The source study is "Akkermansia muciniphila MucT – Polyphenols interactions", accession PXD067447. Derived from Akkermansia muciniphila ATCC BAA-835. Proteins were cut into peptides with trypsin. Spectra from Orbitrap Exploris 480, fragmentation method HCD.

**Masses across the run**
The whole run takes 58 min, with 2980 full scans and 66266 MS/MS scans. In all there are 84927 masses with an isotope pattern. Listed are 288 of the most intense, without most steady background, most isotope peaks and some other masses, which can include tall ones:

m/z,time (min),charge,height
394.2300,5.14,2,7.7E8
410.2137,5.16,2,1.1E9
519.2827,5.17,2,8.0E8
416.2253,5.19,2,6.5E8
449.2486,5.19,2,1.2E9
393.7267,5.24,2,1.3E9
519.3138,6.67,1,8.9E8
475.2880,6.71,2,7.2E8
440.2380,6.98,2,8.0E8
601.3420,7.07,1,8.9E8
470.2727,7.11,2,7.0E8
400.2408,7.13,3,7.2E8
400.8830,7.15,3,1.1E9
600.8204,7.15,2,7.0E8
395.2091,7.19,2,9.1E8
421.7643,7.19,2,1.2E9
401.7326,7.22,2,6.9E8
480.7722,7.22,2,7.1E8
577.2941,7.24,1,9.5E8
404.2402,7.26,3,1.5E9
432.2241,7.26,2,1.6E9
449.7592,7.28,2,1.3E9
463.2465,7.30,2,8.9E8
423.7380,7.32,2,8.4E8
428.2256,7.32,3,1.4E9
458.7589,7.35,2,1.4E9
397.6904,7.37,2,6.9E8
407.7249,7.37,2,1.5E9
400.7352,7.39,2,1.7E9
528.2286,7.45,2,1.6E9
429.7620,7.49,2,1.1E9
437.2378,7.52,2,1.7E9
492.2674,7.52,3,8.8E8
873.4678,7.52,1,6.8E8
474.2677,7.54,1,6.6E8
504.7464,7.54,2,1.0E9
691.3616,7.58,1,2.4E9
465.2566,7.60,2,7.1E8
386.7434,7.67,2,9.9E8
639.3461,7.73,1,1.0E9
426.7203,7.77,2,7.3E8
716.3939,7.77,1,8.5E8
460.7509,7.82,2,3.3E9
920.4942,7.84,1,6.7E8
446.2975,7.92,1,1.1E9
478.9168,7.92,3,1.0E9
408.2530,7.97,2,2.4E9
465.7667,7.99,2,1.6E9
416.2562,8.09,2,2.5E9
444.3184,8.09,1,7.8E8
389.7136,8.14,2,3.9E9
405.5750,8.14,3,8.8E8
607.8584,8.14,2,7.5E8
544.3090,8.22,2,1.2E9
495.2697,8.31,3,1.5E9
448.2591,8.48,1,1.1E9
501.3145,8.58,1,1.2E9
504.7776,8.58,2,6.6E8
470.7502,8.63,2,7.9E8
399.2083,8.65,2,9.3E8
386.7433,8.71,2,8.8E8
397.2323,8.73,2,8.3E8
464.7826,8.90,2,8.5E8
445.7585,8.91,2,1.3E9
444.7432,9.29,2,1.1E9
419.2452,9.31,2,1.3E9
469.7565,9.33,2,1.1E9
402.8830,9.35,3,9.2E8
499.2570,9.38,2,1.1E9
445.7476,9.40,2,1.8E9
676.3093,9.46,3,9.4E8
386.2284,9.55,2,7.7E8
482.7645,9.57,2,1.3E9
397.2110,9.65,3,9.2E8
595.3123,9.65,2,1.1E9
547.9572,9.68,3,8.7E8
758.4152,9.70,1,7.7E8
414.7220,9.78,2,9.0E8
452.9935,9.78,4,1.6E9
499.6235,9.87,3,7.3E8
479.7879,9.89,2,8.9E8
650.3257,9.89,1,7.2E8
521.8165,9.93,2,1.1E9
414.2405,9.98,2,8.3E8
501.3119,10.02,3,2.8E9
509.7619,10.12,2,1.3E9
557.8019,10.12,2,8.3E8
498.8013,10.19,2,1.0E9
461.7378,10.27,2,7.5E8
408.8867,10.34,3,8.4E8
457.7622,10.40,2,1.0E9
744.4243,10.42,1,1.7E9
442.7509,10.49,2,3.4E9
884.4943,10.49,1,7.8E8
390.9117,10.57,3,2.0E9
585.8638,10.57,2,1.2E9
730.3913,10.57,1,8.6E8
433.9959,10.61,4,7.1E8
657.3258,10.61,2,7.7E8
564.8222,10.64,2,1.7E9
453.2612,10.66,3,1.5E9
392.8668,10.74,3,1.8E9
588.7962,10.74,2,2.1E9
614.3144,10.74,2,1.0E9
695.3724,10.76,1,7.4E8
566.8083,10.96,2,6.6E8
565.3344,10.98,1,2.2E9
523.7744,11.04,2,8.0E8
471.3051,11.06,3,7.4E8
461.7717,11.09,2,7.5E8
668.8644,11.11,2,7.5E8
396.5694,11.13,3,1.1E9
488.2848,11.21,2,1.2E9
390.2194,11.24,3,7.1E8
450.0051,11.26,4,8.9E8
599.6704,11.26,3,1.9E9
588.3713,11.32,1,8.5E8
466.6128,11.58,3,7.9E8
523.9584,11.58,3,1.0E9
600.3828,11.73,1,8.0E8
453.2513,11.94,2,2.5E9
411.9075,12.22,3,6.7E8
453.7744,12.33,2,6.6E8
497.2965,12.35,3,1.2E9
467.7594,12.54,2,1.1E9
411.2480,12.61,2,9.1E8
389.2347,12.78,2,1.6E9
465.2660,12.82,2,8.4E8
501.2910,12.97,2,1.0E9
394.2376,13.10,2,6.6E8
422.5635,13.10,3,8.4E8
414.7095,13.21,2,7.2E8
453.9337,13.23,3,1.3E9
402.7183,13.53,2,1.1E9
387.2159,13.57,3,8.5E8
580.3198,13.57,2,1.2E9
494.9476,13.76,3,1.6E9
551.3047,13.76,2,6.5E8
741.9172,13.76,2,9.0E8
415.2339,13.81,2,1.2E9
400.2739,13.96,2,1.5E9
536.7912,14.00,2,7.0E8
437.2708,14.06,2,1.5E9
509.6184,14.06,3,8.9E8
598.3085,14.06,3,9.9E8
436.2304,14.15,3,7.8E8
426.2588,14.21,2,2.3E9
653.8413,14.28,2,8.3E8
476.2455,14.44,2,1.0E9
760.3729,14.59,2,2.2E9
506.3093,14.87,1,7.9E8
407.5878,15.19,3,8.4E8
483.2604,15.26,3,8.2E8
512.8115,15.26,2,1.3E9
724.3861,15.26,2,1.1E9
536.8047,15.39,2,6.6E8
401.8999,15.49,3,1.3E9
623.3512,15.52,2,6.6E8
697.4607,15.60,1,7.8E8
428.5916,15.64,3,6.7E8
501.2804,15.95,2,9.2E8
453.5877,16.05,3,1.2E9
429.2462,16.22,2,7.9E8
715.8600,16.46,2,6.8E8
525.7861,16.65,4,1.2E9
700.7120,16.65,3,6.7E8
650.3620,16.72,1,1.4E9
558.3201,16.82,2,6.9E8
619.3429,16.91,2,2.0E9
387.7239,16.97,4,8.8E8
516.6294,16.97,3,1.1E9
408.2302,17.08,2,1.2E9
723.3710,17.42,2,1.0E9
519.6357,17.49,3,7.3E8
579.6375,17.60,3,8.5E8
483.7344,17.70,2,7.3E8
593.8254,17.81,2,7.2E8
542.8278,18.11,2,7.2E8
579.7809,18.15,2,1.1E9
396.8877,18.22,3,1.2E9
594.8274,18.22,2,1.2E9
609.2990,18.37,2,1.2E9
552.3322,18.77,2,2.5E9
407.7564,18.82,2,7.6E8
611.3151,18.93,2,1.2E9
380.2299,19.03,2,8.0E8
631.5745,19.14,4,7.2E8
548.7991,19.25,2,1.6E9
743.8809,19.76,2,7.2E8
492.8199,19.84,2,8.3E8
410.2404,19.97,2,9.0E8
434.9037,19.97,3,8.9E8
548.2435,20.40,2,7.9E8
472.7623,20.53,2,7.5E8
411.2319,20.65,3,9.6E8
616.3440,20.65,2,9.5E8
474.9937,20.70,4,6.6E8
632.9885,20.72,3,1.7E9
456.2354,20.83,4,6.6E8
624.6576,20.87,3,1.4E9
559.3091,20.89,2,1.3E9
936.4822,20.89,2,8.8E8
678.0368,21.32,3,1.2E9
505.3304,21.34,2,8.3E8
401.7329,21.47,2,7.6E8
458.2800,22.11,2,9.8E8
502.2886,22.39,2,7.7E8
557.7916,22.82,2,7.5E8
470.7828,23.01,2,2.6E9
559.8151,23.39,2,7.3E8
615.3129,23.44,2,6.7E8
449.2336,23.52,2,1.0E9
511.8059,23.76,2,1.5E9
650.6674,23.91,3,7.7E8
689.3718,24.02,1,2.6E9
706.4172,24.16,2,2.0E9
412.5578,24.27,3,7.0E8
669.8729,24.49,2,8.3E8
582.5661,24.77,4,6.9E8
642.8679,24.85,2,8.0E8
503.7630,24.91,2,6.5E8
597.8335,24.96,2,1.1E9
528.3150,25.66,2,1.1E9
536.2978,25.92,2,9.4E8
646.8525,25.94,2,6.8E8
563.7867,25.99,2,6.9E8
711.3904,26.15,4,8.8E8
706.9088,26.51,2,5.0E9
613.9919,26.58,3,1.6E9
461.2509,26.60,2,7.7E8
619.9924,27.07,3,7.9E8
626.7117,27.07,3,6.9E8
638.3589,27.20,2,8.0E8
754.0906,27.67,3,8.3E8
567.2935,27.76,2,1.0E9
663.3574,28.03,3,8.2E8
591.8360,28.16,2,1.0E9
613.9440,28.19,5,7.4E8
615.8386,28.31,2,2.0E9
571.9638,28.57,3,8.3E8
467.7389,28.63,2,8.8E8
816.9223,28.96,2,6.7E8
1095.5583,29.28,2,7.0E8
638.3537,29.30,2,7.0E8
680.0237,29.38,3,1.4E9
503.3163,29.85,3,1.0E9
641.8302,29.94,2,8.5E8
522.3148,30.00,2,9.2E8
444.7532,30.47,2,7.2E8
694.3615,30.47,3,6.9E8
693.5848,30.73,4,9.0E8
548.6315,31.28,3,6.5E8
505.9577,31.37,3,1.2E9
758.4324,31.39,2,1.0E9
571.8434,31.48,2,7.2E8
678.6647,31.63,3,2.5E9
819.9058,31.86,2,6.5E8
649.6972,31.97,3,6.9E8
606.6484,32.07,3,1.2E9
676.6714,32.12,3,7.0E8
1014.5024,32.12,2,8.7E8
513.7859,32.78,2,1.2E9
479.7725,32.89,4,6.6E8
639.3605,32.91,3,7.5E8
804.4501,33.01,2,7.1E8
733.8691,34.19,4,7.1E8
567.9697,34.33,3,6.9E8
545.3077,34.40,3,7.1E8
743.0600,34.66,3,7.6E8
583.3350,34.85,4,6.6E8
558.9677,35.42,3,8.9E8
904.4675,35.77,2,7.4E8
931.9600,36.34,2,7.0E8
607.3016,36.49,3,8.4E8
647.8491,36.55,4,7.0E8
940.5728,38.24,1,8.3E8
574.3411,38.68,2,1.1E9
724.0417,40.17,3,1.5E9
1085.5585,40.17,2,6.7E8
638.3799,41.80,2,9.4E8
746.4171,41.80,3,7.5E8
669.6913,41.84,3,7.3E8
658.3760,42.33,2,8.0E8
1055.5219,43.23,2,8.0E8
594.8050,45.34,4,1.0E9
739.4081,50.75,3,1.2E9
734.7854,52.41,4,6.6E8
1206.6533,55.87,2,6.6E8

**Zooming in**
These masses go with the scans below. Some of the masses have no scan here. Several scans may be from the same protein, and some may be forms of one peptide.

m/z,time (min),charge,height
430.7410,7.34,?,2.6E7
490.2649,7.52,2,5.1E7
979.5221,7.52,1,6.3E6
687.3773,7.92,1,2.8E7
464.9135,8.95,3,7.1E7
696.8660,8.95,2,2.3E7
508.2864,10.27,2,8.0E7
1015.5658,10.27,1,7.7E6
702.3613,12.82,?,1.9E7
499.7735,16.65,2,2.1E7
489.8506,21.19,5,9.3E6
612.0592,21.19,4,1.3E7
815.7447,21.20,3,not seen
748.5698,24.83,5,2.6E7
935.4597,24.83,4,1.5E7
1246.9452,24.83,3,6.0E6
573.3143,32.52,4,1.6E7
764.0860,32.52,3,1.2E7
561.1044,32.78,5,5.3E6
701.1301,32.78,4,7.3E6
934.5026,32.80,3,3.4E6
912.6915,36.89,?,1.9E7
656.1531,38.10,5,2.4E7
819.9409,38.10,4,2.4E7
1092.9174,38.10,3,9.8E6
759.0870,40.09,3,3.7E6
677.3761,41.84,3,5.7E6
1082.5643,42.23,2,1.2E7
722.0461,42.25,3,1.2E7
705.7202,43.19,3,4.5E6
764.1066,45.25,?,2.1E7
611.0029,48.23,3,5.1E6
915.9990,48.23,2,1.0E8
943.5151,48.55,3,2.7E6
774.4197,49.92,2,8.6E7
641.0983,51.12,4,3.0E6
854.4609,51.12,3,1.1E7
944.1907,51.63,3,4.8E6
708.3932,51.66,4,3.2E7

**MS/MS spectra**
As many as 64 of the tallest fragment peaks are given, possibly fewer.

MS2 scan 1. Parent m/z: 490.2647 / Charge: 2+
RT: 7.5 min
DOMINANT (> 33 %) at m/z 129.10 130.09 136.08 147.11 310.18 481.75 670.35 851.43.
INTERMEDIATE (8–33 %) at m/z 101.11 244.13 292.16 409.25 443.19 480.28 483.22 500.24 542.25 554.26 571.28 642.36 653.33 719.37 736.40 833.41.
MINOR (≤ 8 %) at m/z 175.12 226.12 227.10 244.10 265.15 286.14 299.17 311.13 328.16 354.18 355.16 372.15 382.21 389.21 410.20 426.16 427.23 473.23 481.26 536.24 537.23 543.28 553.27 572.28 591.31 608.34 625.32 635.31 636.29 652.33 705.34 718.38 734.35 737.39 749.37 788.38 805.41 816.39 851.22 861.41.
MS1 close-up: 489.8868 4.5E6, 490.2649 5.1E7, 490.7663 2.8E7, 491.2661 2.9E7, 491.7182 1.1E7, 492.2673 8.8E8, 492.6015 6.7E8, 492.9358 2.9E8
Interpreted peaks: y1 +K (147.11) | y2 +Y (310.18) | y3 +V (409.25) | y4 +A (480.28) | y5 +Q (608.34) | y6 +Q (736.40) | y7 +D (851.43) | b2 +KD (244.13) | b4 +QQ (500.24) | b5 +A (571.28) | b5++ (286.14) | b6 +V (670.35) | b7 +Y (833.41) | y1-H2O (129.10) | y1-NH3 (130.09) | y2-H2O (292.16) | y6-NH3 (719.37) | b2-H2O (226.12) | b2-NH3 (227.10) | b3-H2O (354.18) | b3-NH3 (355.16) | b4-NH3 (483.22) | b5-H2O (553.27) | b5-NH3 (554.26) | b6-NH3 (653.33) | b7-NH3 (816.39) | a1 (101.11) | a6 (642.36) | p-H2O++ (481.26) | p-NH3++ (481.75) | int QAV (299.17) | int QQA (328.16) | int QQAV (427.23) | int DQQA (443.19) | imm(Y) (136.08)
Ranked matches:
- KDQQAVYK, probability 0.99
From: Ribonuclease G (CXT95_07450, A0A2N8I1Y1)

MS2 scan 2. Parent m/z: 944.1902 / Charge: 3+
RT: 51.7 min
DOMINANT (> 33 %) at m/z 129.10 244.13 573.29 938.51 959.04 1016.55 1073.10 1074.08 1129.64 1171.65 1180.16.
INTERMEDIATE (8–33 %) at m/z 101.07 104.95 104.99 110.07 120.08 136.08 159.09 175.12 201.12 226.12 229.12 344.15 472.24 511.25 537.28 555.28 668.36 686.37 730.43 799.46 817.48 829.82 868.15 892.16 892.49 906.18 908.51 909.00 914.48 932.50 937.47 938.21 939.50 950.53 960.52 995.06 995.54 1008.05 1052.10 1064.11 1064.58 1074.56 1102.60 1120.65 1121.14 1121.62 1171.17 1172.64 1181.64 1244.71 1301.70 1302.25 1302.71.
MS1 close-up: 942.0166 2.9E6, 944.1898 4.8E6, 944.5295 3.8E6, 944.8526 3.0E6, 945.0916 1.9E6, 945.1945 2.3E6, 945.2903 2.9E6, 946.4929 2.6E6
Interpreted peaks: y1 +R (175.12) | y12++ (730.43) | y15++ +NLE (908.51) | y16++ +T (959.04) | y17++ +D (1016.55) | y18++ +L (1073.10) | y19++ +I (1129.64) | y20++ +T (1180.16) | y22++ +DK (1301.70) | y22+++ (868.15) | b2 +DL (229.12) | b3 +D (344.15) | b4 +K (472.24) | b5 +T (573.29) | b6 +I (686.37) | b7 +L (799.46) | b8 +D (914.48) | y16-NH3++ (950.53) | y17-NH3++ (1008.05) | y18-NH3++ (1064.58) | y19-NH3++ (1121.14) | y20-NH3++ (1171.65) | b5-H2O (555.28) | b6-H2O (668.36) | a2 (201.12) | p-NH3+++ (938.51) | int DK (244.13) | imm(Q) (101.07) | imm(Y) (136.08)
Ranked matches:
- DLDKTILDTNLEAAYEIARQLRLR, probability 0.90
From: Ribonuclease G (CXT95_07450, A0A2N8I1Y1)

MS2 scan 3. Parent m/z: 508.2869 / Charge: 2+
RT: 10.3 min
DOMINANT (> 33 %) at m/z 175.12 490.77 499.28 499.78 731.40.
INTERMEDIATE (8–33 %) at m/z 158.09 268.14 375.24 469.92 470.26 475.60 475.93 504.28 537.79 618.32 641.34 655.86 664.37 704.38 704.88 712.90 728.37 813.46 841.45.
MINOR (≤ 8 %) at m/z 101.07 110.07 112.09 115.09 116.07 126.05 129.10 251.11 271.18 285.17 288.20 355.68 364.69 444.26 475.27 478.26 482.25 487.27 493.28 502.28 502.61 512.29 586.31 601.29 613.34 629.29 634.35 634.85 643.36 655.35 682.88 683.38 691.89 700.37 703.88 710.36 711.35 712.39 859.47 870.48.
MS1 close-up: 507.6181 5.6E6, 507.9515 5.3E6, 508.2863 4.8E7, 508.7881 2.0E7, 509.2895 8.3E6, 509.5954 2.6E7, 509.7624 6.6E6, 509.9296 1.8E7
Interpreted peaks: y1 +R (175.12) | y2 +L (288.20) | y3 +S (375.24) | y4 +E (504.28) | y5 +N (618.32) | y6 +L (731.40) | y7++ +R (444.26) | b2 +QR (285.17) | b4 +LN (512.29) | b5 +E (641.34) | b6 +S (728.37) | b6++ (364.69) | b7 +L (841.45) | y1-NH3 (158.09) | y2-NH3 (271.18) | y5-NH3 (601.29) | y7-NH3 (870.48) | b2-NH3 (268.14) | b6-H2O (710.36) | b6-NH3 (711.35) | b6-H2O++ (355.68) | a1 (101.07) | a6 (700.37) | a7 (813.46) | p-H2O++ (499.28) | p-NH3++ (499.78) | imm(R-NH3) (112.09)
Ranked matches:
- QRLNESLR, probability 0.99
From: Ribonuclease G (CXT95_07450, A0A2N8I1Y1)

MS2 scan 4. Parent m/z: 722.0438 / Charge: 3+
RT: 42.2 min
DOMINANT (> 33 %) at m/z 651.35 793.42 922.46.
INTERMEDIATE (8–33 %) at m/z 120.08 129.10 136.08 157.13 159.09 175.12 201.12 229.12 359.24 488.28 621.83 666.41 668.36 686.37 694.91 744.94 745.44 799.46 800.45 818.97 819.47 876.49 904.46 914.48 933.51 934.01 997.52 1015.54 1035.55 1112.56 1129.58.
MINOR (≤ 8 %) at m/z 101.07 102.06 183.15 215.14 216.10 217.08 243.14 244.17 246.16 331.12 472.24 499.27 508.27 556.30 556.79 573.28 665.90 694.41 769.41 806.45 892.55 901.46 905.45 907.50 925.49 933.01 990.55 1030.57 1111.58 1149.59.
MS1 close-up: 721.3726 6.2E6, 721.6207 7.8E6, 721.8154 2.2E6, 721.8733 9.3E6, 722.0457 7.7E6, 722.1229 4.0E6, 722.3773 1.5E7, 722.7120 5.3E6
Against scan 2, the neutral mass is about 666.44 Da lighter. Recurring here: that scan's b2, b4, b6, b7, b8 and y1.
Interpreted peaks: y1 +R (175.12) | y2 +A (246.16) | y3 +I (359.24) | y4 +E (488.28) | y5 +Y (651.35) | y7 +AA (793.42) | y8 +E (922.46) | y9 +L (1035.55) | y10 +N (1149.59) | b2 +DL (229.12) | b4 +DK (472.24) | b6 +TI (686.37) | b7 +L (799.46) | b8 +D (914.48) | b9 +T (1015.54) | b9++ (508.27) | b10 +N (1129.58) | b11++ +L (621.83) | y8-H2O (904.46) | b6-H2O (668.36) | b9-H2O (997.52) | b9-H2O++ (499.27) | b10-NH3 (1112.56) | a2 (201.12) | int TI (215.14) | int TN (216.10) | int DT (217.08) | int LE (243.14) | int DTN (331.12) | imm(E) (102.06) | imm(Y) (136.08)
Ranked matches:
- DLDKTILDTNLEAAYEIAR, probability 0.99
From: Ribonuclease G (CXT95_07450, A0A2N8I1Y1)

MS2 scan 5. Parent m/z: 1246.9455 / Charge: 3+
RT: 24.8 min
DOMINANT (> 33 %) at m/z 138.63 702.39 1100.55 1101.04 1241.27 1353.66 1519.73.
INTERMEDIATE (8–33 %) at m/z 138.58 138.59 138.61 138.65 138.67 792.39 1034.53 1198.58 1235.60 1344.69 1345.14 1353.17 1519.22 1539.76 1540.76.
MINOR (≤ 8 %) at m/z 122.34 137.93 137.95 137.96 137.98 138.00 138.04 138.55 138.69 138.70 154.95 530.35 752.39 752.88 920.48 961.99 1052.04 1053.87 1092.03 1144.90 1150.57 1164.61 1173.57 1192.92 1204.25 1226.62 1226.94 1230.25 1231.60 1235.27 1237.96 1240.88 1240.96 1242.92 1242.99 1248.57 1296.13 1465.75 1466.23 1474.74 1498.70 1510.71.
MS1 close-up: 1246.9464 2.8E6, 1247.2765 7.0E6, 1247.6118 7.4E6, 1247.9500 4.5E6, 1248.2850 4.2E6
Interpreted peaks: y7 (792.39) | y8 +K (920.48) | y9 +N (1034.53) | y13 (1539.76) | y25++ (1519.22) | b4 (530.35) | b6 +GD (702.39) | b12++ (752.39) | b18++ (1100.55) | b22++ (1353.17) | y25-NH3++ (1510.71) | b18-NH3++ (1092.03) | p-NH3+++ (1241.27) | b22++ 13C (1353.66) | y25++ 13C (1519.73) | y13 13C (1540.76)
Ranked matches:
- LIFRGDHNQHRESFAIYDARYDNKPLYQSGQ, probability 0.60
From: Ribonuclease G (CXT95_07450, A0A2N8I1Y1), if the peptide is right

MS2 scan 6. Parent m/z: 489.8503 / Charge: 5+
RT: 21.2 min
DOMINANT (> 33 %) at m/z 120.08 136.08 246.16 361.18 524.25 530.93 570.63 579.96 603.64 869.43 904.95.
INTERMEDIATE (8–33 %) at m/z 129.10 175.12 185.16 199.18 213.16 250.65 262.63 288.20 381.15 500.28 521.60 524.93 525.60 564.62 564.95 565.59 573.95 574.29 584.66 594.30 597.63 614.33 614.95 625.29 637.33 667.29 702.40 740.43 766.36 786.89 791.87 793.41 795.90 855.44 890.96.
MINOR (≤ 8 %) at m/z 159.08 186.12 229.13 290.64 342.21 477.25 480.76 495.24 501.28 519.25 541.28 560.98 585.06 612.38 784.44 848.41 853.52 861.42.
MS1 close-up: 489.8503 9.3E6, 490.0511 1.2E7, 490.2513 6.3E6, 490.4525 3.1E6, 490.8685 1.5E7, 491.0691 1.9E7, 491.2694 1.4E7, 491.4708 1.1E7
Interpreted peaks: y1 +R (175.12) | y2 +A (246.16) | y3 +D (361.18) | y4 +Y (524.25) | y4++ (262.63) | y5 +I (637.33) | y7 +FA (855.44) | b6 (702.40) | b8++ +HN (477.25) | b9++ +Q (541.28) | b13++ (795.90) | b13+++ (530.93) | b14++ +F (869.43) | b14+++ (579.96) | b15++ +A (904.95) | b15+++ (603.64) | y2-NH3 (229.13) | b13-H2O++ (786.89) | a2 (199.18) | imm(F) (120.08) | imm(Y) (136.08)
Ranked matches:
- LIFRGDHNQHRESFAIYDAR, probability 0.99
From: Ribonuclease G (CXT95_07450, A0A2N8I1Y1)

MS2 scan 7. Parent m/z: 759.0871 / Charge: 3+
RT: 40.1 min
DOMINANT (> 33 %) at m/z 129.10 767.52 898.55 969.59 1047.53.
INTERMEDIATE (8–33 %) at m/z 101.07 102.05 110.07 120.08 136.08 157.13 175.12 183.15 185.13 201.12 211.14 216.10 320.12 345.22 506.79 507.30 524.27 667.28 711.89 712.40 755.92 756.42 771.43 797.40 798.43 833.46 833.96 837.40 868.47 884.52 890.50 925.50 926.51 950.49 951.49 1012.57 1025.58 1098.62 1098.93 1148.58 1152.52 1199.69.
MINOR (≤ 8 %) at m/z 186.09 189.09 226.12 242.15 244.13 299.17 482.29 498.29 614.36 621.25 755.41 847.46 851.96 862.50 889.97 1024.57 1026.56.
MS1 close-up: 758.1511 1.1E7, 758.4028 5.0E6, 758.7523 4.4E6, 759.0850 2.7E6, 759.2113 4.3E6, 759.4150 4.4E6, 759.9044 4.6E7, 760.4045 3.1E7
Interpreted peaks: y1 +R (175.12) | y5 (667.28) | y7 +GL (837.40) | y8 +I (950.49) | y9 +P (1047.53) | y9++ (524.27) | y10 +T (1148.58) | b2 +DK (244.13) | b7 (771.43) | b8 +L (884.52) | b9 +Q (1012.57) | b9++ (506.79) | b2-H2O (226.12) | b9-NH3++ (498.29) | b17-NH3++ (925.50) | imm(Q) (101.07) | imm(E) (102.05) | b9++ 13C (507.30) | y8 13C (951.49)
Ranked matches:
- DKAKTQVLQITPIGLMEMTR selected as M+2, probability 0.99
From: Ribonuclease G (CXT95_07450, A0A2N8I1Y1)

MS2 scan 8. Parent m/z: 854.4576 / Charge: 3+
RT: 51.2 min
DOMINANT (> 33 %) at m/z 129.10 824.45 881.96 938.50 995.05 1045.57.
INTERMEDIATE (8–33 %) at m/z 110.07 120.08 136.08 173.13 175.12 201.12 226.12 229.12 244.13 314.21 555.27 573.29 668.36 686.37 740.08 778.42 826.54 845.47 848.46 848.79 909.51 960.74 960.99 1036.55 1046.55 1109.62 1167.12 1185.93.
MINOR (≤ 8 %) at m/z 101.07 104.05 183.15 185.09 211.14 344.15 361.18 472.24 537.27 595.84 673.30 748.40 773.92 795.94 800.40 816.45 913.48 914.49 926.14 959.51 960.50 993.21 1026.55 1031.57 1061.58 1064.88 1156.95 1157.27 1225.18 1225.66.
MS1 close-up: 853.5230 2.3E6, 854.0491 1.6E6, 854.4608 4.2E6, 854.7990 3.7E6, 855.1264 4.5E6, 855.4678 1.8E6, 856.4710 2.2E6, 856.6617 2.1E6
Compared with scan 2, the neutral mass is about 269.20 Da lighter. Shared peaks include that scan's b2, b3, b4, b5, b6, b8 and y1. Shifted by that mass, divided by the ion's charge: scan 2's y12++ to 595.84 (y10++ here), y15++ to 773.92 (y13++ here), y16++ to 824.45 (y14++ here), y17++ to 881.96 (y15++ here), y18++ to 938.50 (y16++ here).
Interpreted peaks: y1 +R (175.12) | y10++ (595.84) | y13++ +NLE (773.92) | y14++ +T (824.45) | y15++ +D (881.96) | y16++ +L (938.50) | y17++ +I (995.05) | y18++ +T (1045.57) | y19++ +K (1109.62) | y19+++ (740.08) | y20++ +D (1167.12) | y20+++ (778.42) | b2 +DL (229.12) | b3 +D (344.15) | b4 +K (472.24) | b5 +T (573.29) | b6 +I (686.37) | b8 +LD (914.49) | y8-NH3 (1031.57) | y18-H2O++ (1036.55) | b5-H2O (555.27) | b6-H2O (668.36) | a2 (201.12) | p-H2O+++ (848.46) | p-NH3+++ (848.79) | int DK (244.13) | imm(Q) (101.07) | imm(Y) (136.08)
Ranked matches:
- DLDKTILDTNLEAAYEIARQLR, probability 0.90
From: Ribonuclease G (CXT95_07450, A0A2N8I1Y1)

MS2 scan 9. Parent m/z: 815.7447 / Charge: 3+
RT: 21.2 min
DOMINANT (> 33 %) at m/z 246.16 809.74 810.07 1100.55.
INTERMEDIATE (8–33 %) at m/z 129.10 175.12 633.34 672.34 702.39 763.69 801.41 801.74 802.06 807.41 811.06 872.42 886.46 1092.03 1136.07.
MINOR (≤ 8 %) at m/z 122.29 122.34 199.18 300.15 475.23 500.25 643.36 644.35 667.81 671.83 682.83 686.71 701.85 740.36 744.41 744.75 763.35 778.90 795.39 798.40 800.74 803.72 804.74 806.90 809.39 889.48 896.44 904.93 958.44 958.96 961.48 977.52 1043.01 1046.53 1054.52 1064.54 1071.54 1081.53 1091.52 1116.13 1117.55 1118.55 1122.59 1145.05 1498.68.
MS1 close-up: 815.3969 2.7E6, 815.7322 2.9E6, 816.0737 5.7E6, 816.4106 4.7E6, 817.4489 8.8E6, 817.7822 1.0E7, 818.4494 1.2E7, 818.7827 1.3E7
Same neutral mass as scan 6, in a different charge state and at about the same time. Shared peaks include that scan's b6, y1 and y2.
Interpreted peaks: y1 +R (175.12) | y2 +A (246.16) | y11++ (682.83) | y14++ +HNQ (872.42) | y16++ +GD (958.44) | b6 (702.39) | b16++ (961.48) | b17++ +Y (1043.01) | b18++ +D (1100.55) | b19++ +A (1136.07) | b9-NH3 (1064.54) | b15-NH3++ (896.44) | b18-H2O++ (1091.52) | b18-NH3++ (1092.03) | a2 (199.18) | p-H2O+++ (809.74) | p-NH3+++ (810.07)
Ranked matches:
- LIFRGDHNQHRESFAIYDAR, probability 0.90
From: Ribonuclease G (CXT95_07450, A0A2N8I1Y1)

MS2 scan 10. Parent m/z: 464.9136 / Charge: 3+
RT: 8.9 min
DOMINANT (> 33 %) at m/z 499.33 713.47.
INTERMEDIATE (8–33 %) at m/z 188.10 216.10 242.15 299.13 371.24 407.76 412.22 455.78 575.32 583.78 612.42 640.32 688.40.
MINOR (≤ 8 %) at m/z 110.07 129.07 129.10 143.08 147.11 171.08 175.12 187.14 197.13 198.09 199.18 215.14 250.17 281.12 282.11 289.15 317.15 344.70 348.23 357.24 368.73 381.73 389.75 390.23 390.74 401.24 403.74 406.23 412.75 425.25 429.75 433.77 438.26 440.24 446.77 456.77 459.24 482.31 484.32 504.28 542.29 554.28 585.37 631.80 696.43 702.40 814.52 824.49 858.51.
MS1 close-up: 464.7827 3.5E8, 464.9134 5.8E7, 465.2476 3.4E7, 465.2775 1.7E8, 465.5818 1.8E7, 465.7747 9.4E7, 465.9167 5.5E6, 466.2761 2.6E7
Interpreted peaks: y1 +R (175.12) | y3 +QH (440.24) | y4 +N (554.28) | y9++ (583.78) | y10++ +I (640.32) | b6 (702.40) | y10-NH3++ (631.80) | a2 (199.18) | p-NH3+++ (459.24) | imm(H) (110.07)
Ranked matches:
- LIFRGDHNQHR, probability 0.90
From: Ribonuclease G (CXT95_07450, A0A2N8I1Y1)
Probably mixed in: AGILANKDK, 2+, precursor 465.28. Ions: b2 (129.07) | y1 (147.11) | b3 (242.15) | y3 (390.23) | y4 (504.28) | y5 (575.32) | y6 (688.40) | y8 (858.51)

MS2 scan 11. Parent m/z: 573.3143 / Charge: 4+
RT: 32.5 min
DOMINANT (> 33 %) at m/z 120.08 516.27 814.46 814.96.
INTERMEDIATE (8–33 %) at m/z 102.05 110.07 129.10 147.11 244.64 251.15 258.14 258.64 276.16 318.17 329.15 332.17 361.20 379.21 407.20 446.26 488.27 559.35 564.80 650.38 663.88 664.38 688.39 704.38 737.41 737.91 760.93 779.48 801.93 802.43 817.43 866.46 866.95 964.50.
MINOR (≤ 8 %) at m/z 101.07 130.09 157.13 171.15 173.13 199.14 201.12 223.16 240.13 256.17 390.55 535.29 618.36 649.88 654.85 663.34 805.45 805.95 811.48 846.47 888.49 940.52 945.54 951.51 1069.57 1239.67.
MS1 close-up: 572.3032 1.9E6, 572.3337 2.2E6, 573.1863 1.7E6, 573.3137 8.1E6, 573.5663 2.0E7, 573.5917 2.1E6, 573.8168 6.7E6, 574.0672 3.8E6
Interpreted peaks: y1 +K (147.11) | y2 +E (276.16) | y4 +GI (446.26) | y5 +L (559.35) | y6 +E (688.39) | y7 +E (817.43) | y8 +F (964.50) | y14++ (814.46) | b2 +HI (251.15) | b3 +Q (379.21) | b4 +H (516.27) | b4++ (258.64) | b5 +F (663.34) | b5++ (332.17) | b11++ (663.88) | b12++ +F (737.41) | b13++ +E (801.93) | b14++ +E (866.46) | b16++ +LG (951.51) | y1-H2O (129.10) | y1-NH3 (130.09) | y2-H2O (258.14) | y14-H2O++ (805.45) | b3-H2O (361.20) | a2 (223.16) | a4 (488.27) | imm(Q) (101.07) | imm(E) (102.05) | imm(H) (110.07) | imm(F) (120.08) | b11++ 13C (664.38) | b12++ 13C (737.91) | b13++ 13C (802.43) | y14-H2O++ 13C (805.95) | y14++ 13C (814.96) | b14++ 13C (866.95)
Ranked matches:
- HIQHFPVRTPIFEELGIEK, probability 0.99
From: Ribonuclease G (CXT95_07450, A0A2N8I1Y1)

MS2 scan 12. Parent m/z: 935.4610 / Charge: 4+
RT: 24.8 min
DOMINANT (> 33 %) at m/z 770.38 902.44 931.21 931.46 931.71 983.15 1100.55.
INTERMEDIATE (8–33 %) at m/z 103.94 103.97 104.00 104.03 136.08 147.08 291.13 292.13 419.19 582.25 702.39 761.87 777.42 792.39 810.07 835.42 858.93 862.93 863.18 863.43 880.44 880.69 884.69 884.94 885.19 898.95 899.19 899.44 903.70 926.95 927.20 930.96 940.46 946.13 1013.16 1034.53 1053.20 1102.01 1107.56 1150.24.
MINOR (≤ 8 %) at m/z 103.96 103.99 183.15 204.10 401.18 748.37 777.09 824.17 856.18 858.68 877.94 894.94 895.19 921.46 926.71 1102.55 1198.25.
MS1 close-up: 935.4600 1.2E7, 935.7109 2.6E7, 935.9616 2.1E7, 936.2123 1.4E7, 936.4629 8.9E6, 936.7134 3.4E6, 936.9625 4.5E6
Interpreted peaks: y1 +Q (147.08) | y2 +G (204.10) | y3 +S (291.13) | y4 +Q (419.19) | y5 +Y (582.25) | y7 +PL (792.39) | y9 +NK (1034.53) | y13++ (770.38) | y25+++ (1013.16) | b6 (702.39) | b18++ (1100.55) | b22+++ (902.44) | b23+++ +N (940.46) | b24+++ +K (983.15) | b26+++ +PL (1053.20) | b27+++ +Y (1107.56) | b28+++ +Q (1150.24) | b30+++ +SG (1198.25) | y4-H2O (401.18) | y13-NH3++ (761.87) | p-H2O++++ (930.96) | p-NH3++++ (931.21) | int YQ (292.13) | imm(Y) (136.08) | p-NH3++++ 13C (931.46) | p-NH3++++ 13C2 (931.71)
Ranked matches:
- LIFRGDHNQHRESFAIYDARYDNKPLYQSGQ, probability 0.90
From: Ribonuclease G (CXT95_07450, A0A2N8I1Y1)

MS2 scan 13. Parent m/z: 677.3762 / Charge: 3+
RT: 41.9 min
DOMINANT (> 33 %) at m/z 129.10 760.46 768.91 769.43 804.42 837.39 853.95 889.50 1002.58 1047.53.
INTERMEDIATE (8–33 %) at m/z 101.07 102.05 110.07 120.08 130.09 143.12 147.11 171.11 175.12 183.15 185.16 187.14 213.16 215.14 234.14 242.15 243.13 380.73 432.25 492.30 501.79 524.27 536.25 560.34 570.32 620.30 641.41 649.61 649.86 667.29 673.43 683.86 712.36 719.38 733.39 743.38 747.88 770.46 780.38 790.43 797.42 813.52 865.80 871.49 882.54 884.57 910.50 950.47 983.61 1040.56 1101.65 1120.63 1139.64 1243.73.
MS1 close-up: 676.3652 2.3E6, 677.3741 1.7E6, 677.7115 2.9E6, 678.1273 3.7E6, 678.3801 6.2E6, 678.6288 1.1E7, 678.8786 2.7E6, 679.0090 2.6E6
Interpreted peaks: y1 +R (175.12) | y4 +EMT (536.25) | y5 +M (667.29) | y6 +L (780.38) | y7 +G (837.39) | y8 +I (950.47) | y9 +P (1047.53) | y9++ (524.27) | b8 (882.54) | b9++ +T (492.30) | imm(Q) (101.07) | imm(E) (102.05)
Ranked matches:
- AKTQVLQITPIGLMEMTR, probability 0.90
From: Ribonuclease G (CXT95_07450, A0A2N8I1Y1)
Probably mixed in: LGADTTKKHAEEALAAVLESIKEGVK, 4+, precursor 677.88. Ions: y1 (147.11) | b2 (171.11) | b3 (242.15) | y4 (432.25) | y5 (560.34) | y7 (760.46) | y8 (889.50) | y9 (1002.58) | y10 (1101.65) | y12 (1243.73)

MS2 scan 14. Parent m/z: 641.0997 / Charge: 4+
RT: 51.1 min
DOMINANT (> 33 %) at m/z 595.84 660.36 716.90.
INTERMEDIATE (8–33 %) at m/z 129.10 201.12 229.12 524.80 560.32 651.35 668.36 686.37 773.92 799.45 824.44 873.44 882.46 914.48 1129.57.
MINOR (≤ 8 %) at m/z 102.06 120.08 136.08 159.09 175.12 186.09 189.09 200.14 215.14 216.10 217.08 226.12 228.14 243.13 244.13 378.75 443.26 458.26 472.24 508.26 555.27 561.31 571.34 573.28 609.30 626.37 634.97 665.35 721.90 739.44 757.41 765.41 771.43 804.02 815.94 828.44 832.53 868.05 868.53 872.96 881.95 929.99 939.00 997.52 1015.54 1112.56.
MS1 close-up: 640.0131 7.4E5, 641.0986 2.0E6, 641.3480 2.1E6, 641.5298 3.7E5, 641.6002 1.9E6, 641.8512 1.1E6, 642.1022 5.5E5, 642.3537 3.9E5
The same neutral mass as scan 8, in a different charge state and at about the same time. Shared peaks include that scan's b5, b6, b8, y1, y10++, y13++, y14++ and y15++.
Interpreted peaks: y1 +R (175.12) | y5+++ (215.14) | y6++ +I (378.75) | y7++ +E (443.26) | y8++ +Y (524.80) | y9++ +A (560.32) | y10++ +A (595.84) | y11++ +E (660.36) | y12++ +L (716.90) | y13++ +N (773.92) | y14++ +T (824.44) | y15++ +D (881.95) | b2 +DL (229.12) | b4 +DK (472.24) | b5 +T (573.28) | b6 +I (686.37) | b7 +L (799.45) | b8 +D (914.48) | b9 +T (1015.54) | b9++ (508.26) | b10 +N (1129.57) | y5-NH3 (626.37) | y11-H2O++ (651.35) | y13-NH3++ (765.41) | y14-NH3++ (815.94) | y15-NH3++ (873.44) | y16-NH3++ (929.99) | b6-H2O (668.36) | b9-H2O (997.52) | b10-NH3 (1112.56) | a2 (201.12) | int DT-CO (189.09) | int NL-CO (200.14) | int TN (216.10) | int DT (217.08) | int NL (228.14) | int LE (243.13) | int DK (244.13) | int LDKT (458.26) | imm(E) (102.06) | imm(Y) (136.08)
Ranked matches:
- DLDKTILDTNLEAAYEIARQLR, probability 0.90
From: Ribonuclease G (CXT95_07450, A0A2N8I1Y1)

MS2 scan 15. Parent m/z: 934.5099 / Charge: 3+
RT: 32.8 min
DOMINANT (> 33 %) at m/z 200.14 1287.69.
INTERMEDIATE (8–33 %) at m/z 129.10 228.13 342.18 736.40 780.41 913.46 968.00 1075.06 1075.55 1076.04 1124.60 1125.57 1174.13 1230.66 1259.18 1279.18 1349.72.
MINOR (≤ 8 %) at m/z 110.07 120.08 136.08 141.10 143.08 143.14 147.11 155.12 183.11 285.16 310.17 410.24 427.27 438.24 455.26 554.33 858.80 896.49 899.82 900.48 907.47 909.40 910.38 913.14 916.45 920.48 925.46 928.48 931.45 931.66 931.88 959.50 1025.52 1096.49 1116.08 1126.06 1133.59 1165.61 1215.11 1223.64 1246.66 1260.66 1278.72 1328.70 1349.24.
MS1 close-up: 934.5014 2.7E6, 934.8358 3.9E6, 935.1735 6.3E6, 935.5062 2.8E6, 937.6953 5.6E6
Against scan 1, this peptide measures about 1821.99 Da heavier. Shared peaks include that scan's y1, y2 and y6.
Interpreted peaks: y1 +K (147.11) | y2 +Y (310.17) | y6 (736.40) | y12++ (780.41) | y15++ +FID (968.00) | y16++ +D (1025.52) | y17++ +V (1075.06) | y18++ +V (1124.60) | y19++ +V (1174.13) | y20++ +L (1230.66) | y21++ +G (1259.18) | y22++ +G (1287.69) | y22+++ (858.80) | y23+++ +I (896.49) | b2 +NI (228.13) | b3 +G (285.16) | b4 +G (342.18) | b5 +L (455.26) | b6 +V (554.33) | b22++ (1246.66) | y1-H2O (129.10) | y15-NH3++ (959.50) | y18-NH3++ (1116.08) | y19-NH3++ (1165.61) | y22-NH3++ (1279.18) | b5-NH3 (438.24) | a2 (200.14) | a5 (427.27) | imm(H) (110.07) | imm(F) (120.08) | imm(Y) (136.08)
Ranked matches:
- NIGGLVVVDFIDMRHRKDQQAVYK, probability 0.90
From: Ribonuclease G (CXT95_07450, A0A2N8I1Y1)

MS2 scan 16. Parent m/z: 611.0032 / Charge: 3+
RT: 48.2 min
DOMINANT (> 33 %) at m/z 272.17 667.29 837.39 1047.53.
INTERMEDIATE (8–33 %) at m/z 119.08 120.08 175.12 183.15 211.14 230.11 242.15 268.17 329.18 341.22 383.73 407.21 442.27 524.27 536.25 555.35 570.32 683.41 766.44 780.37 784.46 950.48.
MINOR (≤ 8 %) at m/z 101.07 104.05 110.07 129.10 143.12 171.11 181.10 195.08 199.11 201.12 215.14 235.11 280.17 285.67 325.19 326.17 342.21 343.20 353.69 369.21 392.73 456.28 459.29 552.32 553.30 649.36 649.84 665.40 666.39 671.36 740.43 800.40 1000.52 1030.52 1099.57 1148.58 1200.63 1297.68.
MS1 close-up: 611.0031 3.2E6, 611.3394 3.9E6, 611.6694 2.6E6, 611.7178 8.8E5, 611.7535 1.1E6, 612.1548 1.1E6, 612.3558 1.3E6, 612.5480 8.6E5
Relative to scan 13, the neutral mass is about 199.12 Da lighter. Shared peaks include that scan's y1, y4, y5, y6, y7, y8, y9 and y9++.
Interpreted peaks: y1 +R (175.12) | y3 +MT (407.21) | y4 +E (536.25) | y5 +M (667.29) | y6 +L (780.37) | y7 +G (837.39) | y8 +I (950.48) | y9 +P (1047.53) | y9++ (524.27) | y10 +T (1148.58) | b2 +TQ (230.11) | b3 +V (329.18) | b4 +L (442.27) | b5 +Q (570.32) | b6 +I (683.41) | b7 +T (784.46) | b5-H2O (552.32) | b5-NH3 (553.30) | b6-H2O (665.40) | b7-H2O (766.44) | int IG-CO (143.12) | int IG (171.11) | int TP-H2O (181.10) | int PI-CO (183.15) | int TP (199.11) | int PI (211.14) | int IT (215.14) | int LQ (242.15) | int PIG (268.17) | int QIT-H2O (325.19) | int QVL (341.22) | int QIT (343.20) | int TPIG (369.21) | int LQIT (456.28) | imm(Q) (101.07) | imm(M) (104.05)
Ranked matches:
- TQVLQITPIGLMEMTR, probability 0.99
From: Ribonuclease G (CXT95_07450, A0A2N8I1Y1)

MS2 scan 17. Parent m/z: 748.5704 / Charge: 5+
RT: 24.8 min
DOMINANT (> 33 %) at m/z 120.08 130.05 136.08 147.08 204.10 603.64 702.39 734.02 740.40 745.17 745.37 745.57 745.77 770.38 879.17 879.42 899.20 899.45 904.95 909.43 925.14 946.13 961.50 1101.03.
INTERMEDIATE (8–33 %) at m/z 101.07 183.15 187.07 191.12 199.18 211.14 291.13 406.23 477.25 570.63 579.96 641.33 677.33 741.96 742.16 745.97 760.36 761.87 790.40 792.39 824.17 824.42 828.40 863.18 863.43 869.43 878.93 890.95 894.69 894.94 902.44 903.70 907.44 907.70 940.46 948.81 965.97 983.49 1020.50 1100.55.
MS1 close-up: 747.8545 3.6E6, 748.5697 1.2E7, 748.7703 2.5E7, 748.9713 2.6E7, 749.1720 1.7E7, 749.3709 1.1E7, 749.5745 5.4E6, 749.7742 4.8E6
Same neutral mass as scan 12, in a different charge state and at about the same time. Shared peaks include scan 12's b18++, b22+++, b23+++, y1, y2, y3, y7 and y13++.
Interpreted peaks: y1 +Q (147.08) | y2 +G (204.10) | y3 +S (291.13) | y7 (792.39) | y13++ (770.38) | y15++ +YD (909.43) | y16++ +I (965.97) | b6 (702.39) | b8++ +HN (477.25) | b14++ (869.43) | b14+++ (579.96) | b15++ +A (904.95) | b15+++ (603.64) | b16++ +I (961.50) | b16+++ (641.33) | b18++ +YD (1100.55) | b18+++ (734.02) | b22+++ (902.44) | b23+++ +N (940.46) | y1-NH3 (130.05) | y2-NH3 (187.07) | y6-H2O (677.33) | y13-NH3++ (761.87) | a2 (199.18) | p-NH3^5 (745.17) | int PL-CO (183.15) | int PL (211.14) | imm(Q) (101.07) | imm(F) (120.08) | imm(Y) (136.08) | p-NH3^5 13C (745.37) | p-NH3^5 13C2 (745.57) | p-NH3^5 13C3 (745.77)
Ranked matches:
- LIFRGDHNQHRESFAIYDARYDNKPLYQSGQ, probability 0.90
From: Ribonuclease G (CXT95_07450, A0A2N8I1Y1)

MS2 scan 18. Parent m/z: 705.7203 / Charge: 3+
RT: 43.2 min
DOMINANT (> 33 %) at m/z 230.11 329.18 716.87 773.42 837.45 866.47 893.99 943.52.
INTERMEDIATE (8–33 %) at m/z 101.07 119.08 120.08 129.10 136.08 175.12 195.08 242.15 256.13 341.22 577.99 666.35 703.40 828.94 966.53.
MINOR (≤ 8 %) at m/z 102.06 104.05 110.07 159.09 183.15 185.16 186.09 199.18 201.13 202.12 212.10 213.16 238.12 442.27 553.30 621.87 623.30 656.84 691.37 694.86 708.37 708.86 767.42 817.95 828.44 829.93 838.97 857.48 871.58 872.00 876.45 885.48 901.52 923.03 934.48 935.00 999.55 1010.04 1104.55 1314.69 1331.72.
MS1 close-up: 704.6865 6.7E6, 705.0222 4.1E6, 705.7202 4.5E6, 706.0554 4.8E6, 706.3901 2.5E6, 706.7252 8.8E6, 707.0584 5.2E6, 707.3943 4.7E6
Compared with scan 16, the neutral mass is about 284.15 Da heavier. Shared peaks include that scan's b2, b3, b4 and y1. Moved by the same mass, divided by the ion's charge: that scan's y3 to 691.37 (y5 here), y9++ to 666.35 (y11++ here).
Interpreted peaks: y1 +R (175.12) | y5 (691.37) | y11++ (666.35) | y12++ +T (716.87) | y13++ +I (773.42) | y14++ +Q (837.45) | y15++ +L (893.99) | y16++ +V (943.52) | b2 +TQ (230.11) | b3 +V (329.18) | b4 +L (442.27) | y14-H2O++ (828.44) | y14-NH3++ (828.94) | y15-NH3++ (885.48) | b2-H2O (212.10) | b5-NH3 (553.30) | b7-NH3 (767.42) | a2 (202.12) | int VL-CO (185.16) | int VL (213.16) | int LQ (242.15) | int QVL (341.22) | imm(Q) (101.07) | imm(E) (102.06) | imm(M) (104.05)
Ranked matches:
- TQVLQITPIGLMEMTRQR, probability 0.90
From: Ribonuclease G (CXT95_07450, A0A2N8I1Y1)

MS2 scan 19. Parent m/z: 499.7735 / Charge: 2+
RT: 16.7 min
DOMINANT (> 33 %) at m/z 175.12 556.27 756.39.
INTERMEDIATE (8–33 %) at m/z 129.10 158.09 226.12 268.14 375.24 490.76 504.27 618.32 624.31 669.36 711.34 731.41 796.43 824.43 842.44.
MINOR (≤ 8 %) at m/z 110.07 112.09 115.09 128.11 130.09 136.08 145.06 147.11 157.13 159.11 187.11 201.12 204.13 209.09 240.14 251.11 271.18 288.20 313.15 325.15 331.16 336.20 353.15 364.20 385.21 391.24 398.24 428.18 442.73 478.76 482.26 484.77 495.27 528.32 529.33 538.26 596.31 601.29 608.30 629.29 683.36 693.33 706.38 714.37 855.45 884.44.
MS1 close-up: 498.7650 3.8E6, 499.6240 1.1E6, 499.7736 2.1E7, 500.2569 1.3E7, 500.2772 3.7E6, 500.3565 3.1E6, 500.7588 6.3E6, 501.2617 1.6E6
Against scan 3, the neutral mass is about 17.03 Da lighter. The peaks in common include that scan's y1, y2, y3, y4, y5 and y6. Shifted by that mass: that scan's b2 to 268.14, b4 to 495.27, b5 to 624.31, b6 to 711.34, b7 to 824.43.
Interpreted peaks: y1 +R (175.12) | y2 +L (288.20) | y3 +S (375.24) | y4 +E (504.27) | y5 +N (618.32) | y6 +L (731.41) | b2 +(-17.03)-QR (268.14) | b4 +LN (495.27) | b5 +E (624.31) | b6 +S (711.34) | b7 +L (824.43) | y1-NH3 (158.09) | y2-NH3 (271.18) | y5-NH3 (601.29) | y6-NH3 (714.37) | b2-NH3 (251.11) | b3-NH3 (364.20) | b6-H2O (693.33) | a2 (240.14) | a5 (596.31) | a7 (796.43) | p-H2O++ (490.76) | imm(R-NH3) (112.09)
Ranked matches:
- (-17.03)-QRLNESLR, probability 0.99
From: Ribonuclease G (CXT95_07450, A0A2N8I1Y1)

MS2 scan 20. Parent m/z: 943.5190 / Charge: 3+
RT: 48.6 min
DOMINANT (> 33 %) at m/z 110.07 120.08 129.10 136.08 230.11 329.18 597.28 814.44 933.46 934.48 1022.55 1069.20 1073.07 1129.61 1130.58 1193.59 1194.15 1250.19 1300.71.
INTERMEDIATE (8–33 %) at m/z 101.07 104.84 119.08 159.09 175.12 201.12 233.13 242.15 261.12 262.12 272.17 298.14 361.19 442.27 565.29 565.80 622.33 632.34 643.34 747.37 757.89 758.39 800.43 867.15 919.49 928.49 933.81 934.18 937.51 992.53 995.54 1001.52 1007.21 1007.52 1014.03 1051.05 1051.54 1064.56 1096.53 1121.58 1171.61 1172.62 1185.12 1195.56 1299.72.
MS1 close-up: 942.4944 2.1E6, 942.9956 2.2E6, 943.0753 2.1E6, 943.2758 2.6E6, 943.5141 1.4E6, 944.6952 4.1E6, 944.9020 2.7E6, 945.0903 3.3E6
Interpreted peaks: y1 +R (175.12) | y17++ (1022.55) | y18++ +T (1073.07) | y19++ +I (1129.61) | y21++ +LQ (1250.19) | y22++ +V (1299.72) | b2 +TQ (230.11) | b3 +V (329.18) | b4 +L (442.27) | y12-H2O++ (757.89) | y12-NH3++ (758.39) | y17-NH3++ (1014.03) | y18-NH3++ (1064.56) | y20-NH3++ (1185.12) | p-NH3+++ (937.51) | imm(Q) (101.07)
Ranked matches:
- TQVLQITPIGLMEMTRQRLNESLR selected as M+1, probability 0.90
From: Ribonuclease G (CXT95_07450, A0A2N8I1Y1)

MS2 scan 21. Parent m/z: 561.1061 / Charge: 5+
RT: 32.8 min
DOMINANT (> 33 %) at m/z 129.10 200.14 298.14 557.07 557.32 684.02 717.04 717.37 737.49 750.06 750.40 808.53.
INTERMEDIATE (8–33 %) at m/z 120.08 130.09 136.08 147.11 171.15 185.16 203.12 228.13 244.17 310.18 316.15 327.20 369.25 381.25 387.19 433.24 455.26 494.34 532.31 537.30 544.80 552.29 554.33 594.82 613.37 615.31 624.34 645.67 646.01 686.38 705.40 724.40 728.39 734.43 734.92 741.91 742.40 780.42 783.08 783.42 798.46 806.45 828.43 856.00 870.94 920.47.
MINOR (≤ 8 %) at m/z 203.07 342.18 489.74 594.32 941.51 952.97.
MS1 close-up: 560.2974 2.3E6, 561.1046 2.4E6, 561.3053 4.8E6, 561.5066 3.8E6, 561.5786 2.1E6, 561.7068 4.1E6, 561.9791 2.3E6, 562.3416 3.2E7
Same neutral mass as scan 15, at another charge and at about the same time. Shared peaks include that scan's b2, b4, b5, b6, y1, y2 and y12++.
Interpreted peaks: y1 +K (147.11) | y2 +Y (310.18) | y12++ (780.42) | y15+++ +FID (645.67) | y16+++ +D (684.02) | y17+++ +V (717.04) | y18+++ +V (750.06) | y19+++ +V (783.08) | b2 +NI (228.13) | b4 +GG (342.18) | b5 +L (455.26) | b6 +V (554.33) | y1-H2O (129.10) | y1-NH3 (130.09) | b6-NH3 (537.30) | a2 (200.14) | int GGLV (327.20) | int GLVV (369.25) | imm(F) (120.08) | imm(Y) (136.08) | y15+++ 13C (646.01) | y17+++ 13C (717.37) | y18+++ 13C (750.40) | y19+++ 13C (783.42)
Ranked matches:
- NIGGLVVVDFIDMRHRKDQQAVYK, probability 0.90
From: Ribonuclease G (CXT95_07450, A0A2N8I1Y1)

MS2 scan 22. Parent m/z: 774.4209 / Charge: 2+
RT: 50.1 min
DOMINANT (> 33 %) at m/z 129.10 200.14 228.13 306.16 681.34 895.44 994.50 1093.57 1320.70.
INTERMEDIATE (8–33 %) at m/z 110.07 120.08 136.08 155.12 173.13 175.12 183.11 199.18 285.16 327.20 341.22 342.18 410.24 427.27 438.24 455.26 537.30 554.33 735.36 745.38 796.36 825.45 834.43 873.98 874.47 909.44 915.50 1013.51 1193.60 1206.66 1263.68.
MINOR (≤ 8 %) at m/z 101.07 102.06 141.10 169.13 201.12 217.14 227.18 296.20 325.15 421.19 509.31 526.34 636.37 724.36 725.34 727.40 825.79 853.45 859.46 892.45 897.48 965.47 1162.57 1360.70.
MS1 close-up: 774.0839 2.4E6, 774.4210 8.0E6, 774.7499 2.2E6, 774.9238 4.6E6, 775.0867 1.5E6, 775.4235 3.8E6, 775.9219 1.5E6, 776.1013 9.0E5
Compared with scan 21, the neutral mass is about 1253.67 Da lighter. The peaks in common include that scan's b2, b4, b5 and b6.
Interpreted peaks: y1 +R (175.12) | y2 +M (306.16) | y3 +D (421.19) | y5 +FI (681.34) | y6 +D (796.36) | y7 +V (895.44) | y8 +V (994.50) | y9 +V (1093.57) | y10 +L (1206.66) | y11 +G (1263.68) | y12 +G (1320.70) | b2 +NI (228.13) | b3 +G (285.16) | b4 +G (342.18) | b5 +L (455.26) | b6 +V (554.33) | b4-NH3 (325.15) | b5-NH3 (438.24) | b6-NH3 (537.30) | b7-NH3 (636.37) | a2 (200.14) | a5 (427.27) | int GGLV (327.20) | imm(F) (120.08)
Ranked matches:
- NIGGLVVVDFIDMR, probability 0.99
From: Ribonuclease G (CXT95_07450, A0A2N8I1Y1)
Probably mixed in: IINMSSVIGLVGNIGQANYAASK, 3+, precursor 774.09. Ions: b2 (227.18) | b3 (341.22) | y7 (724.36) | y9 (909.44) | y12 (1193.60)

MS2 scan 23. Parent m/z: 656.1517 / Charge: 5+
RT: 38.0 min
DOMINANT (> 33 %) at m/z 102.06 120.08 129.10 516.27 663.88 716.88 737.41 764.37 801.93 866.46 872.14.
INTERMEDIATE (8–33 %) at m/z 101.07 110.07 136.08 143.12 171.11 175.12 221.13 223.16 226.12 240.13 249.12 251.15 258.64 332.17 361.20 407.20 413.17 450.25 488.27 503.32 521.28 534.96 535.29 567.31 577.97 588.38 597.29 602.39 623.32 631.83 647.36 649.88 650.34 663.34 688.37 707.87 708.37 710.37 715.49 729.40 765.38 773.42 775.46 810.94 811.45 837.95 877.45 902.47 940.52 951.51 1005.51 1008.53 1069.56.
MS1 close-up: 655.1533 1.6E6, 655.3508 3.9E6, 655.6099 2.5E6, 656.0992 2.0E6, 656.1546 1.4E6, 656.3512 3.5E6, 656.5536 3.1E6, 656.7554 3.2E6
Relative to scan 11, the neutral mass is about 986.49 Da heavier. The peaks in common include that scan's b4++, b5, b5++, b11++, b12++, b13++, b14++ and b16++.
Interpreted peaks: y1 +R (175.12) | y3 +FQ (450.25) | y4 +A (521.28) | y6 +NE (764.37) | y7 +I (877.45) | y8 +Q (1005.51) | y9++ +K (567.31) | y10++ +E (631.83) | y11++ +I (688.37) | y12++ +G (716.88) | y13++ +L (773.42) | y14++ +E (837.95) | y15++ +E (902.47) | y22+++ (872.14) | b2 +HI (251.15) | b4 +QH (516.27) | b4++ (258.64) | b5 +F (663.34) | b5++ (332.17) | b11++ (663.88) | b12++ +F (737.41) | b13++ +E (801.93) | b13+++ (534.96) | b14++ +E (866.46) | b14+++ (577.97) | b16++ +LG (951.51) | y12-NH3++ (708.37) | b3-H2O (361.20) | a2 (223.16) | a4 (488.27) | int LG-CO (143.12) | int LG (171.11) | imm(Q) (101.07) | imm(E) (102.06) | imm(H) (110.07) | imm(F) (120.08) | b13+++ 13C (535.29)
Ranked matches:
- HIQHFPVRTPIFEELGIEKQINEAFQR, probability 0.99
From: Ribonuclease G (CXT95_07450, A0A2N8I1Y1)

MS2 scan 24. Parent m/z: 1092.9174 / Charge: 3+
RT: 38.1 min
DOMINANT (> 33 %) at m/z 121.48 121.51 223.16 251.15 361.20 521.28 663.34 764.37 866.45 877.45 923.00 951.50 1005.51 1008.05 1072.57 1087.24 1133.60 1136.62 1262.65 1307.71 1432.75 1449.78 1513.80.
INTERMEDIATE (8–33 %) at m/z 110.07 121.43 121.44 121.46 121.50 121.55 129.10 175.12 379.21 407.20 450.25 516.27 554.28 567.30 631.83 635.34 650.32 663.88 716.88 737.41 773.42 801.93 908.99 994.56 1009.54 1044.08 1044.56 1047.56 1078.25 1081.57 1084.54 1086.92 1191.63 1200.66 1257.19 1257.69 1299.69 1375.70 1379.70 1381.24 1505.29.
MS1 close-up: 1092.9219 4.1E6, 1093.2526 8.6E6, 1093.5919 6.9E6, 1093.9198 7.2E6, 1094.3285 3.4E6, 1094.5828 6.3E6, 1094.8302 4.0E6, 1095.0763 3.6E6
The same neutral mass as scan 23, at another charge and at about the same time. The peaks in common include scan 23's y4, y6, y7, y8, y9++, y10++, y12++ and y13++.
Interpreted peaks: y1 +R (175.12) | y3 +FQ (450.25) | y4 +A (521.28) | y5 +E (650.32) | y6 +N (764.37) | y7 +I (877.45) | y8 +Q (1005.51) | y9 +K (1133.60) | y9++ (567.30) | y10 +E (1262.65) | y10++ (631.83) | y12 +GI (1432.75) | y12++ (716.88) | y13++ +L (773.42) | y22++ (1307.71) | y23++ +F (1381.24) | y24++ +H (1449.78) | y25++ +Q (1513.80) | y25+++ (1009.54) | b2 +HI (251.15) | b3 +Q (379.21) | b4 +H (516.27) | b5 +F (663.34) | b11++ (663.88) | b12++ +F (737.41) | b13++ +E (801.93) | b14++ +E (866.45) | b15++ +L (923.00) | b16++ +G (951.50) | b17++ +I (1008.05) | b18++ +E (1072.57) | b19++ +K (1136.62) | b20++ +Q (1200.66) | b21++ +I (1257.19) | y25-NH3++ (1505.29) | b3-H2O (361.20) | b20-H2O++ (1191.63) | a2 (223.16) | a5 (635.34) | p-H2O+++ (1086.92) | p-NH3+++ (1087.24) | imm(H) (110.07) | b21++ 13C (1257.69)
Ranked matches:
- HIQHFPVRTPIFEELGIEKQINEAFQR, probability 0.99
From: Ribonuclease G (CXT95_07450, A0A2N8I1Y1)

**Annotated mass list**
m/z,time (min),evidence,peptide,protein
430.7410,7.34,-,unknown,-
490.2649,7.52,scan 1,KDQQAVYK,Ribonuclease G (A0A2N8I1Y1)
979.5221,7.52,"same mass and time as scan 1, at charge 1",KDQQAVYK,Ribonuclease G (A0A2N8I1Y1)
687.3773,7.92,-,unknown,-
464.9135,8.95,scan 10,LIFRGDHNQHR,Ribonuclease G (A0A2N8I1Y1)
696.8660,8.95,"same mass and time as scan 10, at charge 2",LIFRGDHNQHR,Ribonuclease G (A0A2N8I1Y1)
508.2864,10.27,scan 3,QRLNESLR,Ribonuclease G (A0A2N8I1Y1)
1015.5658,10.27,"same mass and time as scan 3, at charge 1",QRLNESLR,Ribonuclease G (A0A2N8I1Y1)
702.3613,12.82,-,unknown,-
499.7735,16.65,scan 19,(-17.03)-QRLNESLR,Ribonuclease G (A0A2N8I1Y1)
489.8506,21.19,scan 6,LIFRGDHNQHRESFAIYDAR,Ribonuclease G (A0A2N8I1Y1)
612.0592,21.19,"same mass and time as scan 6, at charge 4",LIFRGDHNQHRESFAIYDAR,Ribonuclease G (A0A2N8I1Y1)
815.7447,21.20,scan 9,LIFRGDHNQHRESFAIYDAR,Ribonuclease G (A0A2N8I1Y1)
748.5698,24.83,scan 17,LIFRGDHNQHRESFAIYDARYDNKPLYQSGQ,Ribonuclease G (A0A2N8I1Y1)
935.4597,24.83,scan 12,LIFRGDHNQHRESFAIYDARYDNKPLYQSGQ,Ribonuclease G (A0A2N8I1Y1)
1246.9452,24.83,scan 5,LIFRGDHNQHRESFAIYDARYDNKPLYQSGQ (uncertain),"Ribonuclease G (A0A2N8I1Y1), if the peptide is right"
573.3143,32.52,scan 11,HIQHFPVRTPIFEELGIEK,Ribonuclease G (A0A2N8I1Y1)
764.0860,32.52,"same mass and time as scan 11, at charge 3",HIQHFPVRTPIFEELGIEK,Ribonuclease G (A0A2N8I1Y1)
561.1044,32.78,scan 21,NIGGLVVVDFIDMRHRKDQQAVYK,Ribonuclease G (A0A2N8I1Y1)
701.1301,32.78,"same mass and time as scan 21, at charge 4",NIGGLVVVDFIDMRHRKDQQAVYK,Ribonuclease G (A0A2N8I1Y1)
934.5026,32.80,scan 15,NIGGLVVVDFIDMRHRKDQQAVYK,Ribonuclease G (A0A2N8I1Y1)
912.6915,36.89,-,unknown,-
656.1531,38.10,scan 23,HIQHFPVRTPIFEELGIEKQINEAFQR,Ribonuclease G (A0A2N8I1Y1)
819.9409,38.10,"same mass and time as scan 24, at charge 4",HIQHFPVRTPIFEELGIEKQINEAFQR,Ribonuclease G (A0A2N8I1Y1)
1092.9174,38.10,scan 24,HIQHFPVRTPIFEELGIEKQINEAFQR,Ribonuclease G (A0A2N8I1Y1)
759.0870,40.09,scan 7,DKAKTQVLQITPIGLMEMTR selected as M+2,Ribonuclease G (A0A2N8I1Y1)
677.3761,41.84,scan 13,AKTQVLQITPIGLMEMTR,Ribonuclease G (A0A2N8I1Y1)
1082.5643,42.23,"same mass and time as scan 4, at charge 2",DLDKTILDTNLEAAYEIAR,Ribonuclease G (A0A2N8I1Y1)
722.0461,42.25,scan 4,DLDKTILDTNLEAAYEIAR,Ribonuclease G (A0A2N8I1Y1)
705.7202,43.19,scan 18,TQVLQITPIGLMEMTRQR,Ribonuclease G (A0A2N8I1Y1)
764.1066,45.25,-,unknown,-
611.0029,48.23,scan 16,TQVLQITPIGLMEMTR,Ribonuclease G (A0A2N8I1Y1)
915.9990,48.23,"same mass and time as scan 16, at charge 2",TQVLQITPIGLMEMTR,Ribonuclease G (A0A2N8I1Y1)
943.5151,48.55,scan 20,TQVLQITPIGLMEMTRQRLNESLR selected as M+1,Ribonuclease G (A0A2N8I1Y1)
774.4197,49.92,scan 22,NIGGLVVVDFIDMR,Ribonuclease G (A0A2N8I1Y1)
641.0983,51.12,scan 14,DLDKTILDTNLEAAYEIARQLR,Ribonuclease G (A0A2N8I1Y1)
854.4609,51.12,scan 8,DLDKTILDTNLEAAYEIARQLR,Ribonuclease G (A0A2N8I1Y1)
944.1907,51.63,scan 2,DLDKTILDTNLEAAYEIARQLRLR,Ribonuclease G (A0A2N8I1Y1)
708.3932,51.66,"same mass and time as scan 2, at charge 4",DLDKTILDTNLEAAYEIARQLRLR,Ribonuclease G (A0A2N8I1Y1)

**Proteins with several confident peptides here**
- Scans 1, 2, 3, 4, 6, 7, 8, 9, 10, 11, 12, 13, 14, 15, 16, 17, 18, 19, 20, 21, 22, 23 and 24: 17 peptides of Ribonuclease G (CXT95_07450, A0A2N8I1Y1). These scans cover residues 284-310, 343-390, 399-426 and 501-531 of its 531 residues. Scan 5 may belong here too.